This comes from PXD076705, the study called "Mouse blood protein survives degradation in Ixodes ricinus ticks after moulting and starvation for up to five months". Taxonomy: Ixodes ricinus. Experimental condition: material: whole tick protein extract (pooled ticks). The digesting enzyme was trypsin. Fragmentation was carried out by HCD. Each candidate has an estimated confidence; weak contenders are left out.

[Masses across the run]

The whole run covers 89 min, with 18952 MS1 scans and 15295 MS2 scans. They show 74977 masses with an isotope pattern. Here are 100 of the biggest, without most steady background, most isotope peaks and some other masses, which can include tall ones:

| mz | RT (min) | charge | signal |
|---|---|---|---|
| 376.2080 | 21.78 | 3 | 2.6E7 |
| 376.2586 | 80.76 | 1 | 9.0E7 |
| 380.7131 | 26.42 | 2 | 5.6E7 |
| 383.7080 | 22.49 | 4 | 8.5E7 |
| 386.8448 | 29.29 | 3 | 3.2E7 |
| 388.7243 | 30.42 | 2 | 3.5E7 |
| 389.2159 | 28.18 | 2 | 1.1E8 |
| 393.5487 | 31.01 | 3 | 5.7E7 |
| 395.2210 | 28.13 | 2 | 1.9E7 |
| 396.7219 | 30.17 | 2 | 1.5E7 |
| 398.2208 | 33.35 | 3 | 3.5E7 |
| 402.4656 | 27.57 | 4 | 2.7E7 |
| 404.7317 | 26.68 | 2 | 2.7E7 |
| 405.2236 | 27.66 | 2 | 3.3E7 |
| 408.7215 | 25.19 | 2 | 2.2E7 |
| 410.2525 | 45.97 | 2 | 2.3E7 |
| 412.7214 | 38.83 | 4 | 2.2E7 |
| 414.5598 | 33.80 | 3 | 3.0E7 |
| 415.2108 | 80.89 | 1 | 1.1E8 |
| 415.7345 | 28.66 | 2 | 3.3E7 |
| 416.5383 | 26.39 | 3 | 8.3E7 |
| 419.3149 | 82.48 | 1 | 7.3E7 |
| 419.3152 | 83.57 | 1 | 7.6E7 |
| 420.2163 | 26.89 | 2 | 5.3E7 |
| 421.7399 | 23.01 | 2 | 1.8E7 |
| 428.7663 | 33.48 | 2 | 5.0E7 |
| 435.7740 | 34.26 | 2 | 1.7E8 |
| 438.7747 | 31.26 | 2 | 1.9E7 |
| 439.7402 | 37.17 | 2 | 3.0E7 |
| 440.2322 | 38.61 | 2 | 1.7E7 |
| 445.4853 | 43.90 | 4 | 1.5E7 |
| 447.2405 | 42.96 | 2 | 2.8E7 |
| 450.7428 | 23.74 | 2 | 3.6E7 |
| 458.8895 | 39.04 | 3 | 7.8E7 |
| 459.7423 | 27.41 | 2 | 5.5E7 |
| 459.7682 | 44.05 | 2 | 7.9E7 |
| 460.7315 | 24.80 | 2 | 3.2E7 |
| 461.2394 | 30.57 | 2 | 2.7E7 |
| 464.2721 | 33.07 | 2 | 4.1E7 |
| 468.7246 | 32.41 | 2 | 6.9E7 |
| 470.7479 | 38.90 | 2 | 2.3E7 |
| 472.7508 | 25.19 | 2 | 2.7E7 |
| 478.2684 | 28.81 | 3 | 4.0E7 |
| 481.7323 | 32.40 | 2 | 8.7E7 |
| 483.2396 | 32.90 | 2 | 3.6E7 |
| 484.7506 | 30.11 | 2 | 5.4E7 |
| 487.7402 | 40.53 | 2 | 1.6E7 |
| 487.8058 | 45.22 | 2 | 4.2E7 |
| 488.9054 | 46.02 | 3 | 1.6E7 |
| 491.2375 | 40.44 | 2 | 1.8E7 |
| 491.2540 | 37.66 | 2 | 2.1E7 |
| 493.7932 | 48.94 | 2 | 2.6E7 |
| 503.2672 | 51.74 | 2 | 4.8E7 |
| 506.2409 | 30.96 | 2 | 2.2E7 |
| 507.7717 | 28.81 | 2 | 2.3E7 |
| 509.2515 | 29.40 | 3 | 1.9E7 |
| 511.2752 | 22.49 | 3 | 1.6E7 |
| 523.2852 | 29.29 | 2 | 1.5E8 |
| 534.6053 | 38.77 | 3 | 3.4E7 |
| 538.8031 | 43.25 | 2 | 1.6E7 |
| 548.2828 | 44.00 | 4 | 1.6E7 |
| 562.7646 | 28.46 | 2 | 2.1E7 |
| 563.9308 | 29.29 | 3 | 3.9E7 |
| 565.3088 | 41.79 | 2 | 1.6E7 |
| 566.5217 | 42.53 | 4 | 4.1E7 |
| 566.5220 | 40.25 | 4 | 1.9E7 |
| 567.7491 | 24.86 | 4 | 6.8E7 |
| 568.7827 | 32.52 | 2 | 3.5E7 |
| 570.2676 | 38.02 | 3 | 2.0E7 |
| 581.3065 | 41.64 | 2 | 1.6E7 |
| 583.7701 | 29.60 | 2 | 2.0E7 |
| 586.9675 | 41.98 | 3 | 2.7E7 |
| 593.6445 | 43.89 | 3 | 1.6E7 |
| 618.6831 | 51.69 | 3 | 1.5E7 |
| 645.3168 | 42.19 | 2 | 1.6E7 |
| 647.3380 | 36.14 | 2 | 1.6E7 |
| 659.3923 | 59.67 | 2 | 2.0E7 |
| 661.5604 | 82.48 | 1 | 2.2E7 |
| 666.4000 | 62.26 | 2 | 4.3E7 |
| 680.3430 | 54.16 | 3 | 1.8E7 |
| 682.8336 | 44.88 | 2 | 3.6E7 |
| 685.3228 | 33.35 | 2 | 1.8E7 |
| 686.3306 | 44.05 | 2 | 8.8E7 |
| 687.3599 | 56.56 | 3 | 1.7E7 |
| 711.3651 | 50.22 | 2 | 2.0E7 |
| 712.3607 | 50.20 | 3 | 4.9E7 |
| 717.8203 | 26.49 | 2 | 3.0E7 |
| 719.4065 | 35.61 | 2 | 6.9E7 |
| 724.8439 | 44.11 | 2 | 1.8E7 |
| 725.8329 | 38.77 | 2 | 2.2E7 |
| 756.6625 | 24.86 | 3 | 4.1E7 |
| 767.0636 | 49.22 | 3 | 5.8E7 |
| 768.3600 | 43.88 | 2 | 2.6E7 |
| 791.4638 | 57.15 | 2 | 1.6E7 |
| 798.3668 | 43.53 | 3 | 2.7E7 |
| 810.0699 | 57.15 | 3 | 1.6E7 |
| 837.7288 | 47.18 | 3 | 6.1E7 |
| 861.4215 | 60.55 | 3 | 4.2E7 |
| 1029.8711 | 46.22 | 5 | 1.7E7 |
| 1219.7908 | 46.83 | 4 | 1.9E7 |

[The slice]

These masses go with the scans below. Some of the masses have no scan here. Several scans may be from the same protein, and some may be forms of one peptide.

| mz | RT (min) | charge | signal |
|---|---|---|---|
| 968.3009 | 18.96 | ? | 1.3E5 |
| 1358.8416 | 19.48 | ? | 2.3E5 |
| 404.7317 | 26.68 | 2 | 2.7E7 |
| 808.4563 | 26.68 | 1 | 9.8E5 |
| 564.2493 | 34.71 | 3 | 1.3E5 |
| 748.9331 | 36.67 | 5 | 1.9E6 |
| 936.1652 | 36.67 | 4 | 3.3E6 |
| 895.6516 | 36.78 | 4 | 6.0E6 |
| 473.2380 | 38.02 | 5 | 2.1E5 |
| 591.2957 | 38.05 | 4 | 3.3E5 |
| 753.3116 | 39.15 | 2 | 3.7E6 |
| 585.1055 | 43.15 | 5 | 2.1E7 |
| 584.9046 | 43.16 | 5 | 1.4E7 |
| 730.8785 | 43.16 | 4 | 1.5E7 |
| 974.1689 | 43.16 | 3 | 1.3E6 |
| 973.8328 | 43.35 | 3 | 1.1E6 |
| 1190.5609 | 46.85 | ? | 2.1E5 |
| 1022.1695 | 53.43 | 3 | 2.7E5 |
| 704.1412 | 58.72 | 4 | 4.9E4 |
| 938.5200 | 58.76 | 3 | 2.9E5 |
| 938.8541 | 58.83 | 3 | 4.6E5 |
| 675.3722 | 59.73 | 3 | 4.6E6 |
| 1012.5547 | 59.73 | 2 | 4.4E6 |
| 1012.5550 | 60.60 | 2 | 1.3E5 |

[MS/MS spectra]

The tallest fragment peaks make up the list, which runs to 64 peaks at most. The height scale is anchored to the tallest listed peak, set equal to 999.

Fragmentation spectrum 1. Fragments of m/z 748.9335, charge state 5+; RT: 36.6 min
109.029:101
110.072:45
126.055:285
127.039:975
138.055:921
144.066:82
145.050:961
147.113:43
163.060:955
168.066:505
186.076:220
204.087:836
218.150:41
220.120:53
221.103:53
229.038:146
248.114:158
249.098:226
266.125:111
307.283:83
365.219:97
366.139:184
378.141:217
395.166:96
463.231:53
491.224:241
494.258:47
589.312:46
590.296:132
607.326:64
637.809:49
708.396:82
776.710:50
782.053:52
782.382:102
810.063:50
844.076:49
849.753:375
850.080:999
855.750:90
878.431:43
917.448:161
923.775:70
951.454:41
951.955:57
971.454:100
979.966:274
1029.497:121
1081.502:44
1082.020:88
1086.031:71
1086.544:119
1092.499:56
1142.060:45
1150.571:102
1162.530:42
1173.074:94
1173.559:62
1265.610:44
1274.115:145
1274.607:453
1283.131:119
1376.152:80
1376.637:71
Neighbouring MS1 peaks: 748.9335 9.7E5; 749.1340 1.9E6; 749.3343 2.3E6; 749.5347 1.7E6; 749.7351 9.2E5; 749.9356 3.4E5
Best match: unassigned

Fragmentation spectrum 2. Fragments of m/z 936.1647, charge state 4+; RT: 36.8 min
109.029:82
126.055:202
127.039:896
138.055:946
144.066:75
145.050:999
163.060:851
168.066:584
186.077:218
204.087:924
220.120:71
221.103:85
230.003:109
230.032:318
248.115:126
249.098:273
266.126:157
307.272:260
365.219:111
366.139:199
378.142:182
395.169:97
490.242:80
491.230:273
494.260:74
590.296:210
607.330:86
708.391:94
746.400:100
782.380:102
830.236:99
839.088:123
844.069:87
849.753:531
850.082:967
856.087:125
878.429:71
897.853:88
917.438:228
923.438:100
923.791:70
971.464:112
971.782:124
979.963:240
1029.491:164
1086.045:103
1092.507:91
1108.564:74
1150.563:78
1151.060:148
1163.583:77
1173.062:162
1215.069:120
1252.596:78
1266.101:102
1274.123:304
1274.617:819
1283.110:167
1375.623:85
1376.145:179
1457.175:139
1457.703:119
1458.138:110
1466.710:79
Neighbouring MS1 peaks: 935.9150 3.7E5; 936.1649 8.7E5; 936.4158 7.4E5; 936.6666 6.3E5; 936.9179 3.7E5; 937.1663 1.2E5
Best match: QHELVGPNLHHYN[+1378.4757]DTLEFAK via the M+1 peak (prob. 90%)
From: Putative vitellogenin-2 (V5GJN1)
Fragment annotation: [(138.055, "oxonium HexNAc fragment"), (144.066, "oxonium HexNAc fragment"), (168.066, "oxonium HexNAc-2H2O"), (186.077, "oxonium HexNAc-H2O"), (204.087, "oxonium HexNAc"), (248.115, "b_2-H2O"), (249.098, "b_2-NH3"), (266.126, "b_2"), (365.219, "y_3"), (366.139, "oxonium HexHexNAc"), (378.142, "b_3-NH3"), (395.169, "b_3"), (490.242, "b_4-H2O"), (491.230, "b_4-NH3"), (494.260, "y_4"), (590.296, "b_5-NH3"), (607.330, "b_5"), (708.391, "y_6"), (878.429, "b_15²⁺"), (923.438, "Y2³⁺"), (1108.564, "b_10-NH3"), (1283.110, "Y1²⁺")]

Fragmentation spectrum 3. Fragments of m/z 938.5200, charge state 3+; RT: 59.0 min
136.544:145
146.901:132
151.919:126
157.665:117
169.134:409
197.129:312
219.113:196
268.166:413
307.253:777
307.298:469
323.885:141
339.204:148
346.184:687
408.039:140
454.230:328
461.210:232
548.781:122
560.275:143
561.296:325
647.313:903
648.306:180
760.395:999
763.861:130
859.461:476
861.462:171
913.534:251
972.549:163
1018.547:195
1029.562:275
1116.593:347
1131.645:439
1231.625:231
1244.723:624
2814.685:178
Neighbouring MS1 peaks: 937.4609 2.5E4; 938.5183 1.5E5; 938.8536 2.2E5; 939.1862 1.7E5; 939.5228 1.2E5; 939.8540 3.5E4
Best match: AFIQTTKVELLPVAADSGLVLSVDGNR (prob. 99%)
From: Putative vitellogenin-2 (V5GJN1)
Fragment annotation: [(169.134, "internal PV-CO"), (197.129, "internal PV"), (219.113, "b_2"), (268.166, "internal PVA"), (339.204, "internal PVAA"), (346.184, "y_3"), (454.230, "internal PVAAD"), (461.210, "y_4"), (560.275, "y_5"), (561.296, "b_5"), (647.313, "y_6"), (760.395, "y_7"), (859.461, "y_8"), (972.549, "y_9"), (1018.547, "b_9"), (1029.562, "y_10"), (1116.593, "y_11"), (1131.645, "b_10"), (1231.625, "y_12"), (1244.723, "b_11")]

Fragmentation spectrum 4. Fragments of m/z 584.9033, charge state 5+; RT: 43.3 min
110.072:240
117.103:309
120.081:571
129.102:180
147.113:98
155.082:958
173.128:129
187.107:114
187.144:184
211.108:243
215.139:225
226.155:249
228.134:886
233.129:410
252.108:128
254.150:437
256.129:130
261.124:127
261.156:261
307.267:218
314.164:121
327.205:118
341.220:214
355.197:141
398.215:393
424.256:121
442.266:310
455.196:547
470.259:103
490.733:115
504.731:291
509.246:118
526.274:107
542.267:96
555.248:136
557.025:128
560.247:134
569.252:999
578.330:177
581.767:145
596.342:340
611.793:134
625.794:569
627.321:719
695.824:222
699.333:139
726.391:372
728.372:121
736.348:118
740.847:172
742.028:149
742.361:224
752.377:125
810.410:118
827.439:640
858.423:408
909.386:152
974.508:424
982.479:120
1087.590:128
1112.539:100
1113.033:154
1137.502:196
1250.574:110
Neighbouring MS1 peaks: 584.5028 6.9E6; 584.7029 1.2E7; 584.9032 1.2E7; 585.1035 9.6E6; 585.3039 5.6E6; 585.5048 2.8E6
Best match: VQLTPGVPYSHTAHDVELFTVTQHNK via the M+2 peak (prob. 99%)
From: Putative vitellogenin-2 (V5GJN1)
Fragment annotation: [(110.072, "immonium H"), (120.081, "immonium F"), (129.102, "y_1-H2O"), (147.113, "y_1"), (155.082, "internal PG"), (187.144, "internal LT-CO"), (211.108, "b_2-NH3"), (215.139, "internal LT"), (228.134, "b_2"), (233.129, "internal PY-CO"), (252.108, "internal HN"), (254.150, "internal PGV"), (256.129, "internal TPG"), (261.124, "internal PY"), (261.156, "y_2"), (314.164, "y_5²⁺"), (341.220, "b_3"), (355.197, "internal TPGV"), (398.215, "y_3"), (424.256, "b_4-H2O"), (442.266, "b_4"), (509.246, "y_4-NH3"), (526.274, "y_4"), (578.330, "b_6-H2O"), (596.342, "b_6"), (627.321, "y_5"), (726.391, "y_6"), (742.028, "y_19³⁺"), (742.361, "y_19³⁺ M+1"), (810.410, "y_7-NH3"), (827.439, "y_7"), (974.508, "y_8"), (982.479, "y_17²⁺"), (1087.590, "y_9"), (1112.539, "y_19²⁺"), (1113.033, "y_19²⁺ M+1")]

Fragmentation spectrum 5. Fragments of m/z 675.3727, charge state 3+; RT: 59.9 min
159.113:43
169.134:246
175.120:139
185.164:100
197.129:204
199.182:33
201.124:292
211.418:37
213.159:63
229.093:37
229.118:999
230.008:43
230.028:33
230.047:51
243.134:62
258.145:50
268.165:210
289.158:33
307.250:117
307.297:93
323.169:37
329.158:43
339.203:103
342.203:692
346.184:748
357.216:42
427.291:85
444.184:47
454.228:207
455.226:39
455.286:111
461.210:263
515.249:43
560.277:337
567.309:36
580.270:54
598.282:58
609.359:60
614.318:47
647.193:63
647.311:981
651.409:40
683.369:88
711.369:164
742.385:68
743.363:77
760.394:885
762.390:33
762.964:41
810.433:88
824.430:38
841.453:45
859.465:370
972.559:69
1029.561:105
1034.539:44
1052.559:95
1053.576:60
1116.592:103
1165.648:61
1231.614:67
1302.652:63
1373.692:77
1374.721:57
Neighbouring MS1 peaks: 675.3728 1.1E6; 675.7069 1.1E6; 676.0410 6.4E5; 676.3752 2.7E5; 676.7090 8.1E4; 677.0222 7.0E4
Relative to scan 3, the neutral mass is about 789.44 Da lighter. The peaks in common include scan 3's y_5, y_6, y_7, y_8, y_9, y_10, y_11 and y_12. Shifted by that mass: scan 3's b_10 to 342.203 (b_3 here), b_11 to 455.286 (b_4 here).
Best match: VELLPVAADSGLVLSVDGNR (prob. 99%)
From: Putative vitellogenin-2 (V5GJN1)
Fragment annotation: [(169.134, "internal PV-CO"), (175.120, "y_1"), (185.164, "internal LV-CO"), (197.129, "internal PV"), (201.124, "a_2"), (213.159, "internal LV"), (229.118, "b_2"), (243.134, "internal EL"), (258.145, "internal SGL"), (268.165, "internal PVA"), (289.158, "y_2"), (329.158, "y_3-NH3"), (339.203, "internal PVAA"), (342.203, "b_3"), (346.184, "y_3"), (357.216, "internal SGLV"), (427.291, "a_4"), (444.184, "y_4-NH3"), (454.228, "internal PVAAD"), (455.286, "b_4"), (461.210, "y_4"), (560.277, "y_5"), (647.311, "y_6"), (651.409, "b_6"), (742.385, "y_7-H2O"), (743.363, "y_7-NH3"), (760.394, "y_7"), (841.453, "y_8-H2O"), (859.465, "y_8"), (972.559, "y_9"), (1029.561, "y_10"), (1034.539, "b_11-H2O"), (1052.559, "b_11"), (1116.592, "y_11"), (1165.648, "b_12"), (1231.614, "y_12"), (1302.652, "y_13"), (1373.692, "y_14")]

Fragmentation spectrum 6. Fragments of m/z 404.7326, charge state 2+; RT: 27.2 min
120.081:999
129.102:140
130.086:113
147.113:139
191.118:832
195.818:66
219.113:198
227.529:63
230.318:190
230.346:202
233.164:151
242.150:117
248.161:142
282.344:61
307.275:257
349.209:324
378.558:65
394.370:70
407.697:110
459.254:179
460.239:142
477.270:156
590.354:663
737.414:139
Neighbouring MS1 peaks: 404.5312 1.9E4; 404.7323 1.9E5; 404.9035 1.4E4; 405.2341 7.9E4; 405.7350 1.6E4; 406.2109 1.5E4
Best match: AFIQTTK (prob. 99%)
From: Putative vitellogenin-2 (V5GJN1)
Fragment annotation: [(120.081, "immonium F"), (129.102, "y_1-H2O"), (130.086, "y_1-NH3"), (147.113, "y_1"), (191.118, "a_2"), (219.113, "b_2"), (242.150, "internal IQ"), (248.161, "y_2"), (349.209, "y_3"), (459.254, "y_4-H2O"), (460.239, "y_4-NH3"), (477.270, "y_4"), (590.354, "y_5"), (737.414, "y_6")]

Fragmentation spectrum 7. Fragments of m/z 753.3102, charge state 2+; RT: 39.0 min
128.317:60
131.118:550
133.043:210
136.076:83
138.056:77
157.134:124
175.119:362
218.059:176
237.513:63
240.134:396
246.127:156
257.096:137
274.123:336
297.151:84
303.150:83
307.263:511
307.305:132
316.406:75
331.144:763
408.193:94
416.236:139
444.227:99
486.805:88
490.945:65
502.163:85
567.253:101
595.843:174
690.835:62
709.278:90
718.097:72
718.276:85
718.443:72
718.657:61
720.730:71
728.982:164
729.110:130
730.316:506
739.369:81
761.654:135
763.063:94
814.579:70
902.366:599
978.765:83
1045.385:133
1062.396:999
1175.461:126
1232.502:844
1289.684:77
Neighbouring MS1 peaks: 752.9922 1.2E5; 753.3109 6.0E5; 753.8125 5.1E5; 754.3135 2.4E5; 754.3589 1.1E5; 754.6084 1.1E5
Best match: LC[+57.0215]GLC[+57.0215]GDYNYDR (prob. 65%); else LC[+57.0215]GIC[+57.0215]GDYNYDR (prob. 30%)
The sequence fits with Ile and with Leu.
From: Putative vitellogenin-2 (V5GJN1)
Fragment annotation for the leading candidate: [(133.043, "immonium C(cam)"), (136.076, "immonium Y"), (175.119, "y_1"), (218.059, "internal C[+57.0215]G"), (246.127, "a_2"), (274.123, "b_2"), (303.150, "a_3"), (331.144, "b_3"), (416.236, "a_4"), (444.227, "b_4"), (567.253, "y_4"), (730.316, "y_5"), (902.366, "y_7"), (1062.396, "y_8"), (1232.502, "y_10")]

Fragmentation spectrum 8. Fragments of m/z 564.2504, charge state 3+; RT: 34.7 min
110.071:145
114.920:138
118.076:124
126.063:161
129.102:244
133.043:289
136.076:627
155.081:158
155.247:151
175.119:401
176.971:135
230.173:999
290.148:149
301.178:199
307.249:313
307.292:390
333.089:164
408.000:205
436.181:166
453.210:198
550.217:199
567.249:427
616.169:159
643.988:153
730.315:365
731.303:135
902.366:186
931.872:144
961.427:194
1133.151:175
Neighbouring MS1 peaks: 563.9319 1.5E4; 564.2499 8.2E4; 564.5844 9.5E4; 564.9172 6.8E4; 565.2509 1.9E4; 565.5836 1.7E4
Best match: GKLC[+57.0215]GLC[+57.0215]GDYNYDR (prob. 60%); else GKLC[+57.0215]GIC[+57.0215]GDYNYDR (prob. 30%)
The sequence fits with Ile and with Leu.
From: Putative vitellogenin-2 (V5GJN1)
Fragment annotation for the leading candidate: [(133.043, "immonium C(cam)"), (136.076, "immonium Y"), (175.119, "y_1"), (290.148, "y_2"), (333.089, "internal C[+57.0215]GD"), (436.181, "y_3-NH3"), (453.210, "y_3"), (567.249, "y_4"), (730.315, "y_5"), (902.366, "y_7"), (961.427, "b_9")]

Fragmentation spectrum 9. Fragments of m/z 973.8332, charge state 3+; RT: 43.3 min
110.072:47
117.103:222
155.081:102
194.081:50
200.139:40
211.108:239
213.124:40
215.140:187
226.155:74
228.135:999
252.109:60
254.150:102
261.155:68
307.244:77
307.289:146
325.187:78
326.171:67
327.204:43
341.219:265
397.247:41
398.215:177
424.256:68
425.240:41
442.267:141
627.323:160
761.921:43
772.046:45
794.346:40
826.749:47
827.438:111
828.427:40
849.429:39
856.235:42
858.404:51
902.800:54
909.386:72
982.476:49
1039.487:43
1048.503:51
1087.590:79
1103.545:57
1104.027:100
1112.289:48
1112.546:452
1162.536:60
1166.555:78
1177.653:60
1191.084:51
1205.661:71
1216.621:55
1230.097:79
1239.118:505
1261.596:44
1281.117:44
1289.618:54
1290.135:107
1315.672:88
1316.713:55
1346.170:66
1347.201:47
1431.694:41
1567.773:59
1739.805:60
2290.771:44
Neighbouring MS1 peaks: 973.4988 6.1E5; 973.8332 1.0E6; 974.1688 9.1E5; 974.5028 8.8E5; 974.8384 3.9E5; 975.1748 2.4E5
Best match: VQLTPGVPYSHTAHDVELFTVTQHNK via the M+1 peak (prob. 90%)
From: Putative vitellogenin-2 (V5GJN1)
Fragment annotation: [(110.072, "immonium H"), (155.081, "internal PG"), (200.139, "a_2"), (211.108, "b_2-NH3"), (215.140, "internal LT"), (228.135, "b_2"), (252.109, "internal HN"), (254.150, "internal PGV"), (261.155, "y_2"), (341.219, "b_3"), (398.215, "y_3"), (424.256, "b_4-H2O"), (425.240, "b_4-NH3"), (442.267, "b_4"), (627.323, "y_5"), (827.438, "y_7"), (982.476, "y_17²⁺"), (1087.590, "y_9"), (1103.545, "y_19-H2O²⁺"), (1104.027, "y_19-NH3²⁺"), (1112.546, "y_19²⁺"), (1216.621, "y_10"), (1230.097, "y_22-H2O²⁺"), (1239.118, "y_22²⁺"), (1281.117, "y_23-NH3²⁺"), (1289.618, "y_23²⁺"), (1346.170, "y_24²⁺"), (1567.773, "y_13")]

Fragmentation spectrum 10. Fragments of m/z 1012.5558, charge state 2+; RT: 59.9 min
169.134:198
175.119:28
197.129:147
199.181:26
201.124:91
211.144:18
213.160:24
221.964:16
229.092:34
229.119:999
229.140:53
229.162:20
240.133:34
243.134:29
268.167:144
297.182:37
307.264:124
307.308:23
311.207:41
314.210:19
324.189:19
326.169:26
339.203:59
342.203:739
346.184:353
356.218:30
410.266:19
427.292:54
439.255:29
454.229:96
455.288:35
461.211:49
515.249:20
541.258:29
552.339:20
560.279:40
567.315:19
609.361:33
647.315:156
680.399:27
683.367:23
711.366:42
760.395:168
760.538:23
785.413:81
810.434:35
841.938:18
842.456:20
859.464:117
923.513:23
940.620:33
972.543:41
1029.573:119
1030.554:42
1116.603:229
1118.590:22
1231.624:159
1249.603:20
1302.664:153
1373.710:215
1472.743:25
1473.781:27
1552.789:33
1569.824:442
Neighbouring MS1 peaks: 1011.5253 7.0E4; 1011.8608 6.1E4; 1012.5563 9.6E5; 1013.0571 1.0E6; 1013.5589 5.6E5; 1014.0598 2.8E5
The same neutral mass as scan 5, in a different charge state and at about the same time. Recurring here: scan 5's y_7, y_8, y_9, y_10, y_11, y_12, y_13 and y_14.
Best match: VELLPVAADSGLVLSVDGNR (prob. 99%)
From: Putative vitellogenin-2 (V5GJN1)
Fragment annotation: [(169.134, "internal PV-CO"), (175.119, "y_1"), (197.129, "internal PV"), (201.124, "a_2"), (211.144, "internal LP"), (213.160, "internal LV"), (229.119, "b_2"), (243.134, "internal EL"), (268.167, "internal PVA"), (314.210, "a_3"), (324.189, "b_3-H2O"), (339.203, "internal PVAA"), (342.203, "b_3"), (346.184, "y_3"), (356.218, "internal ELL"), (427.292, "a_4"), (454.229, "internal PVAAD"), (455.288, "b_4"), (461.211, "y_4"), (541.258, "internal PVAADS"), (552.339, "b_5"), (560.279, "y_5"), (647.315, "y_6"), (760.395, "y_7"), (785.413, "y_16²⁺"), (859.464, "y_8"), (972.543, "y_9"), (1029.573, "y_10"), (1116.603, "y_11"), (1231.624, "y_12"), (1302.664, "y_13"), (1373.710, "y_14"), (1552.789, "y_16-NH3"), (1569.824, "y_16")]

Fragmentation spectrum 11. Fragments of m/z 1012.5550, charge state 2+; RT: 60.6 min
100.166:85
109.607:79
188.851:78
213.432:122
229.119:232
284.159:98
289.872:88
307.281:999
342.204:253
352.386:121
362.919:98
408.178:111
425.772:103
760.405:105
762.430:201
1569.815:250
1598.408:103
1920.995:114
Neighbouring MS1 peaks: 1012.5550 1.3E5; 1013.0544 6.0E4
The same neutral mass as scan 5, at another charge. Recurring here: that scan's b_2, b_3 and y_7.
Best match: VELLPVAADSGLVLSVDGNR (prob. 60%)
From: Putative vitellogenin-2 (V5GJN1), if the peptide is right
Fragment annotation: [(229.119, "b_2"), (342.204, "b_3"), (760.405, "y_7"), (1569.815, "y_16")]

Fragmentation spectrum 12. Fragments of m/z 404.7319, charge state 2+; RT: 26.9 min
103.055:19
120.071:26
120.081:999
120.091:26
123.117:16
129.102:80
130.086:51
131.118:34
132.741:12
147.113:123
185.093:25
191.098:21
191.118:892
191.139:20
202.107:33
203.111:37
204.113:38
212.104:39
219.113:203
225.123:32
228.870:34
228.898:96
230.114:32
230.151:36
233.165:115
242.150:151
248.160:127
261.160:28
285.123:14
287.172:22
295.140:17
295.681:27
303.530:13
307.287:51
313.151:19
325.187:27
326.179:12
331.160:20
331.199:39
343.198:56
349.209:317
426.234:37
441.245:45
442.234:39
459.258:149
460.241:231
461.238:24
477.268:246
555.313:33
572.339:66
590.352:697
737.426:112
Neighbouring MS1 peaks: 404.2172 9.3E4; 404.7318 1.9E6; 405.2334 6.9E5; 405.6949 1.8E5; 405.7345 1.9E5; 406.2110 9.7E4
Same precursor as scan 6 and at about the same time. The peaks in common include scan 6's b_2, y_1, y_2, y_3, y_4, y_5 and y_6.
Best match: AFIQTTK (prob. 99%)
From: Putative vitellogenin-2 (V5GJN1)
Fragment annotation: [(120.081, "immonium F"), (129.102, "y_1-H2O"), (130.086, "y_1-NH3"), (147.113, "y_1"), (191.118, "a_2"), (212.104, "internal QT-H2O"), (219.113, "b_2"), (230.114, "internal QT"), (230.151, "y_2-H2O"), (233.165, "internal FI-CO"), (242.150, "internal IQ"), (248.160, "y_2"), (261.160, "internal FI"), (295.681, "y_5²⁺"), (313.151, "internal QTT-H2O"), (325.187, "internal IQT-H2O"), (331.160, "internal QTT"), (331.199, "y_3-H2O"), (343.198, "internal IQT"), (349.209, "y_3"), (459.258, "y_4-H2O"), (460.241, "y_4-NH3"), (477.268, "y_4"), (572.339, "y_5-H2O"), (590.352, "y_5"), (737.426, "y_6")]

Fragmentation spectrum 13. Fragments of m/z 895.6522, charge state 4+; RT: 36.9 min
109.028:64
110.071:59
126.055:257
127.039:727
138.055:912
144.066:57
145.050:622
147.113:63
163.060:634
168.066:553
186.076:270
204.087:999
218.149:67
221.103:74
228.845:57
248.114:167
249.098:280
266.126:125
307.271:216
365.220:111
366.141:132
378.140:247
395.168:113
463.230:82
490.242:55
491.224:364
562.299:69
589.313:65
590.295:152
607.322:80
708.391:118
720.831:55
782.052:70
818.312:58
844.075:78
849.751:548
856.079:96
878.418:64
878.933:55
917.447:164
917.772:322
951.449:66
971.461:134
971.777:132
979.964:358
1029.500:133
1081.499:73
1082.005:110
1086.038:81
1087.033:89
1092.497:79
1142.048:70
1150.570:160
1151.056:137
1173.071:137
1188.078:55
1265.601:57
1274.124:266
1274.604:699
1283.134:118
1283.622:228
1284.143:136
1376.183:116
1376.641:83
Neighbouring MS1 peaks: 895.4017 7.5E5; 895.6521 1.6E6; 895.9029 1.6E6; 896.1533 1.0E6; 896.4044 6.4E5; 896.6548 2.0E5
Best match: unassigned

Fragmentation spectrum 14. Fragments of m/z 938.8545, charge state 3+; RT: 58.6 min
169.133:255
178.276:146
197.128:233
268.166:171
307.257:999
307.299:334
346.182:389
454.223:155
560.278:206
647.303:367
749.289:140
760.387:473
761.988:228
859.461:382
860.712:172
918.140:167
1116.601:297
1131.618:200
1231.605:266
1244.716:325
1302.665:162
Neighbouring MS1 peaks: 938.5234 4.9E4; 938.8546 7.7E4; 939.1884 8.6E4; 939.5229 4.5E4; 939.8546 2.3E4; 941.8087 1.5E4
Best match: AFIQTTKVELLPVAADSGLVLSVDGNR via the M+1 peak (prob. 90%)
From: Putative vitellogenin-2 (V5GJN1)
Fragment annotation: [(169.133, "internal PV-CO"), (197.128, "internal PV"), (268.166, "internal PVA"), (346.182, "y_3"), (560.278, "y_5"), (647.303, "y_6"), (760.387, "y_7"), (859.461, "y_8"), (1116.601, "y_11"), (1131.618, "b_10"), (1231.605, "y_12"), (1244.716, "b_11"), (1302.665, "y_13")]

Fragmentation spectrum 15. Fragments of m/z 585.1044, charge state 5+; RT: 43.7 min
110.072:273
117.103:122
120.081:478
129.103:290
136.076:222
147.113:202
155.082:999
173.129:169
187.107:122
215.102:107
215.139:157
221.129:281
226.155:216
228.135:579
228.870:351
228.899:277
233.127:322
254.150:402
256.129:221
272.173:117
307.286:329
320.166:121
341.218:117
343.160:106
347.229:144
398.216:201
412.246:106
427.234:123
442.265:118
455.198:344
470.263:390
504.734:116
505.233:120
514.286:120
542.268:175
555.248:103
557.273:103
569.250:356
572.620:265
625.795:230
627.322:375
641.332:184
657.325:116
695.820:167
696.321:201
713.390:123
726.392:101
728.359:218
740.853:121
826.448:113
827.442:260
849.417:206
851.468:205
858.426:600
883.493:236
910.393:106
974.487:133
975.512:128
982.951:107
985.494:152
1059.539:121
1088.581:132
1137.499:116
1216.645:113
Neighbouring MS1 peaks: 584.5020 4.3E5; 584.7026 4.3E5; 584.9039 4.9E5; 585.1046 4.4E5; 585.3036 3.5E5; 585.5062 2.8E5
Best match: VQLTPGVPYSHTAHDVELFTVTQHNK via the M+3 peak (prob. 90%)
From: Putative vitellogenin-2 (V5GJN1)
Fragment annotation: [(110.072, "immonium H"), (120.081, "immonium F"), (129.103, "y_1-H2O"), (136.076, "immonium Y"), (147.113, "y_1"), (228.135, "b_2"), (254.150, "internal PGV"), (256.129, "internal TPG"), (341.218, "b_3"), (398.216, "y_3"), (442.265, "b_4"), (627.322, "y_5"), (726.392, "y_6"), (827.442, "y_7"), (1216.645, "y_10")]

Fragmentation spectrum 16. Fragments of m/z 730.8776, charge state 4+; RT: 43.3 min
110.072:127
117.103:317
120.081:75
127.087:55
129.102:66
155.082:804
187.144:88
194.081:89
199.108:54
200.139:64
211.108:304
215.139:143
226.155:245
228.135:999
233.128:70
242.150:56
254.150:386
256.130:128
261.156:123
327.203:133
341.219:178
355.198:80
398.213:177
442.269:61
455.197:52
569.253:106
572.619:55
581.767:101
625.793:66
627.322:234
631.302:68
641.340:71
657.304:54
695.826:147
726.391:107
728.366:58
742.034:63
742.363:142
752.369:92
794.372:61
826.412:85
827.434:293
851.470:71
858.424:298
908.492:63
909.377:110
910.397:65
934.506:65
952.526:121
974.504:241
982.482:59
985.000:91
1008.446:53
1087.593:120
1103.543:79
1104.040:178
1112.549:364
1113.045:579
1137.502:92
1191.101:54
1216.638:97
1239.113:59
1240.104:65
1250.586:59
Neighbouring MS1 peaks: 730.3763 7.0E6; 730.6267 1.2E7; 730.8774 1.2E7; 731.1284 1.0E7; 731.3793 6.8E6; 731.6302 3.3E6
Best match: VQLTPGVPYSHTAHDVELFTVTQHNK via the M+2 peak (prob. 99%)
From: Putative vitellogenin-2 (V5GJN1)
Fragment annotation: [(110.072, "immonium H"), (120.081, "immonium F"), (127.087, "internal PG-CO"), (129.102, "y_1-H2O"), (155.082, "internal PG"), (187.144, "internal LT-CO"), (199.108, "internal TP"), (200.139, "a_2"), (211.108, "b_2-NH3"), (215.139, "internal LT"), (228.135, "b_2"), (242.150, "internal QL"), (254.150, "internal PGV"), (256.130, "internal TPG"), (261.156, "y_2"), (341.219, "b_3"), (355.198, "internal TPGV"), (398.213, "y_3"), (442.269, "b_4"), (627.322, "y_5"), (657.304, "internal PYSHTA"), (726.391, "y_6"), (742.034, "y_19³⁺"), (742.363, "y_19³⁺ M+1"), (826.412, "y_22³⁺"), (827.434, "y_7"), (974.504, "y_8"), (982.482, "y_17²⁺"), (1087.593, "y_9"), (1103.543, "y_19-H2O²⁺"), (1104.040, "y_19-NH3²⁺"), (1112.549, "y_19²⁺"), (1113.045, "y_19²⁺ M+1"), (1216.638, "y_10"), (1239.113, "y_22²⁺")]

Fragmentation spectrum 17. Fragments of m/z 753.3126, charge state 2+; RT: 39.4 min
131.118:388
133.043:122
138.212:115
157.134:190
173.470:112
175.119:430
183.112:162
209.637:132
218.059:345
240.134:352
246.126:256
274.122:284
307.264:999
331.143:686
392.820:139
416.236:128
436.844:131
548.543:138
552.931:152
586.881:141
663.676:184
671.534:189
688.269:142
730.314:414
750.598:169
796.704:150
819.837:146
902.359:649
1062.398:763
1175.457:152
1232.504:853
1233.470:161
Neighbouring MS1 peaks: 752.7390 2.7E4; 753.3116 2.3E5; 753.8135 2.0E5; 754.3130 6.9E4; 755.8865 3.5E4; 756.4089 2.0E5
Best match: LC[+57.0215]GLC[+57.0215]GDYNYDR (prob. 65%); else LC[+57.0215]GIC[+57.0215]GDYNYDR (prob. 30%)
The sequence fits with Ile and with Leu.
From: Putative vitellogenin-2 (V5GJN1)
Fragment annotation for the leading candidate: [(133.043, "immonium C(cam)"), (175.119, "y_1"), (218.059, "internal C[+57.0215]G"), (246.126, "a_2"), (274.122, "b_2"), (331.143, "b_3"), (730.314, "y_5"), (902.359, "y_7"), (1062.398, "y_8"), (1175.457, "y_9"), (1232.504, "y_10")]

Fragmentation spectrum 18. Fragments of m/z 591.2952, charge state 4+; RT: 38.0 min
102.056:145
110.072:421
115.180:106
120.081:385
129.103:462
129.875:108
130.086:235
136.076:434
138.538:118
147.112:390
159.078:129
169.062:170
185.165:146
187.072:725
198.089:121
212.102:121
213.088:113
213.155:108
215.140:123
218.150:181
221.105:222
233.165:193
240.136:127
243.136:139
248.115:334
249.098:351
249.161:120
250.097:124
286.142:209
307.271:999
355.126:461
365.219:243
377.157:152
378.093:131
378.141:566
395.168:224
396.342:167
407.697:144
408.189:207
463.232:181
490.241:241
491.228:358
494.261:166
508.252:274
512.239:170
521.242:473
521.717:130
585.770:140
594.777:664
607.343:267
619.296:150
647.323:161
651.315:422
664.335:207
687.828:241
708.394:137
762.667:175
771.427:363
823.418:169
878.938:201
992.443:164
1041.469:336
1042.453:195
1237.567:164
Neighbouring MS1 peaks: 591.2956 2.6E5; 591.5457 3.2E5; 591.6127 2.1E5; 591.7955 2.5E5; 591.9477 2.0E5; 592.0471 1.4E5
Best match: QHELVGPNLHHYNDTLEFAK (prob. 99%)
From: Putative vitellogenin-2 (V5GJN1)
Fragment annotation: [(102.056, "immonium E"), (110.072, "immonium H"), (120.081, "immonium F"), (129.103, "y_1-H2O"), (130.086, "y_1-NH3"), (136.076, "immonium Y"), (147.112, "y_1"), (198.089, "b_3²⁺"), (212.102, "internal PN"), (215.140, "internal TL"), (218.150, "y_2"), (243.136, "internal EL"), (248.115, "b_2-H2O"), (249.098, "b_2-NH3"), (365.219, "y_3"), (377.157, "b_3-H2O"), (378.141, "b_3-NH3"), (395.168, "b_3"), (490.241, "b_4-H2O"), (491.228, "b_4-NH3"), (494.261, "y_4"), (508.252, "b_4"), (607.343, "y_5"), (619.296, "y_10²⁺"), (647.323, "b_6-NH3"), (664.335, "b_6"), (687.828, "y_11²⁺"), (708.394, "y_6"), (823.418, "y_7")]

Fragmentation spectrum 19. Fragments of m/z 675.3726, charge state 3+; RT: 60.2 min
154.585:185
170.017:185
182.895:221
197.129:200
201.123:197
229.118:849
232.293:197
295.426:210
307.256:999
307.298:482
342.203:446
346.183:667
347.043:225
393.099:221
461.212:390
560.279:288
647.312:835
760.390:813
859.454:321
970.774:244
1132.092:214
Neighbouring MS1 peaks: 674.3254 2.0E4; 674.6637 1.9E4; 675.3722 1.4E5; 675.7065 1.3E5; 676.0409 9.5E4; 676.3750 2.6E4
The same precursor as scan 5 and at about the same time. Shared peaks include that scan's b_2, b_3, y_3, y_4, y_5, y_6, y_7 and y_8.
Best match: VELLPVAADSGLVLSVDGNR (prob. 90%)
From: Putative vitellogenin-2 (V5GJN1)
Fragment annotation: [(197.129, "internal PV"), (201.123, "a_2"), (229.118, "b_2"), (342.203, "b_3"), (346.183, "y_3"), (461.212, "y_4"), (560.279, "y_5"), (647.312, "y_6"), (760.390, "y_7"), (859.454, "y_8")]

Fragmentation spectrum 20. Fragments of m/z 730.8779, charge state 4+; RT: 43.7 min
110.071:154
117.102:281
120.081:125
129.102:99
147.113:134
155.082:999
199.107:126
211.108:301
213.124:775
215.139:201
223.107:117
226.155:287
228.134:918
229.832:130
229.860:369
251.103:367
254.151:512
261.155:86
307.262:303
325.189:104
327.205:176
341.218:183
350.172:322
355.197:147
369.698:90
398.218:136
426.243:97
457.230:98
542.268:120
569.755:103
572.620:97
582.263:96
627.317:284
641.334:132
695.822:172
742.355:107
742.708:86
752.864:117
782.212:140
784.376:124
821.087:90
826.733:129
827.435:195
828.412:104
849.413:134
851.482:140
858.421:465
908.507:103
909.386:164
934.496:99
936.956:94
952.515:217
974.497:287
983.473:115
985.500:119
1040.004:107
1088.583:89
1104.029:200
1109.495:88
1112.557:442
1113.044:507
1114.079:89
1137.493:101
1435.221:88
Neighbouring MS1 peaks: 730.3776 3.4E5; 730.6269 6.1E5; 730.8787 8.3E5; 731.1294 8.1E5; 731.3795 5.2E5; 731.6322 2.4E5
Best match: VQLTPGVPYSHTAHDVELFTVTQHNK via the M+2 peak (prob. 90%)
From: Putative vitellogenin-2 (V5GJN1)
Fragment annotation: [(110.071, "immonium H"), (120.081, "immonium F"), (129.102, "y_1-H2O"), (147.113, "y_1"), (211.108, "b_2-NH3"), (228.134, "b_2"), (254.151, "internal PGV"), (261.155, "y_2"), (341.218, "b_3"), (355.197, "internal TPGV"), (398.218, "y_3"), (457.230, "internal DVEL"), (627.317, "y_5"), (827.435, "y_7"), (974.497, "y_8"), (1104.029, "y_19-NH3²⁺"), (1112.557, "y_19²⁺")]

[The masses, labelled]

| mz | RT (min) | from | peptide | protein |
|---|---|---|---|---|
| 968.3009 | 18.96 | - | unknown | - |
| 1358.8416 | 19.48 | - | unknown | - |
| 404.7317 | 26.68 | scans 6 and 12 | AFIQTTK | Putative vitellogenin-2 (V5GJN1) |
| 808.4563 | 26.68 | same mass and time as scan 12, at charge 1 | AFIQTTK | Putative vitellogenin-2 (V5GJN1) |
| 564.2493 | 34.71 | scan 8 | GKLC[+57.0215]GLC[+57.0215]GDYNYDR (I or L uncertain) | Putative vitellogenin-2 (V5GJN1) |
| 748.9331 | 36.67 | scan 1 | unknown | - |
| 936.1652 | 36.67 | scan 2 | QHELVGPNLHHYN[+1378.4757]DTLEFAK via the M+1 peak | Putative vitellogenin-2 (V5GJN1) |
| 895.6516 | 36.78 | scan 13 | unknown | - |
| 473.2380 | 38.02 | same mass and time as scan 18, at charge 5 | QHELVGPNLHHYNDTLEFAK | Putative vitellogenin-2 (V5GJN1) |
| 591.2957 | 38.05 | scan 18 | QHELVGPNLHHYNDTLEFAK | Putative vitellogenin-2 (V5GJN1) |
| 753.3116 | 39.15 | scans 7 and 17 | LC[+57.0215]GLC[+57.0215]GDYNYDR (I or L uncertain) | Putative vitellogenin-2 (V5GJN1) |
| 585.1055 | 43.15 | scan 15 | VQLTPGVPYSHTAHDVELFTVTQHNK via the M+3 peak | Putative vitellogenin-2 (V5GJN1) |
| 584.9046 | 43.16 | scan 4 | VQLTPGVPYSHTAHDVELFTVTQHNK via the M+2 peak | Putative vitellogenin-2 (V5GJN1) |
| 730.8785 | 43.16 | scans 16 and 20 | VQLTPGVPYSHTAHDVELFTVTQHNK via the M+2 peak | Putative vitellogenin-2 (V5GJN1) |
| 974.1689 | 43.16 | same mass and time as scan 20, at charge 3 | VQLTPGVPYSHTAHDVELFTVTQHNK via the M+2 peak | Putative vitellogenin-2 (V5GJN1) |
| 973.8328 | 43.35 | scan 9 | VQLTPGVPYSHTAHDVELFTVTQHNK via the M+1 peak | Putative vitellogenin-2 (V5GJN1) |
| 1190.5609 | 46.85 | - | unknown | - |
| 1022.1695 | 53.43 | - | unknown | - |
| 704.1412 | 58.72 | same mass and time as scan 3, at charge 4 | AFIQTTKVELLPVAADSGLVLSVDGNR | Putative vitellogenin-2 (V5GJN1) |
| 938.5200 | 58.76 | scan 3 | AFIQTTKVELLPVAADSGLVLSVDGNR | Putative vitellogenin-2 (V5GJN1) |
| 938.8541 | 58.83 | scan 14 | AFIQTTKVELLPVAADSGLVLSVDGNR via the M+1 peak | Putative vitellogenin-2 (V5GJN1) |
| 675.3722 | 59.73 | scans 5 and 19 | VELLPVAADSGLVLSVDGNR | Putative vitellogenin-2 (V5GJN1) |
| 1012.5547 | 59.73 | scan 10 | VELLPVAADSGLVLSVDGNR | Putative vitellogenin-2 (V5GJN1) |
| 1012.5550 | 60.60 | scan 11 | VELLPVAADSGLVLSVDGNR (uncertain) | Putative vitellogenin-2 (V5GJN1), if the peptide is right |

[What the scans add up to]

- Scans 2, 3, 4, 5, 6, 7, 8, 9, 10, 12, 14, 15, 16, 17, 18, 19 and 20: 7 peptides of Putative vitellogenin-2 (V5GJN1). These scans cover residues 1410-1462 and 1492-1525 of its 1537 residues. Scan 11 may belong here too.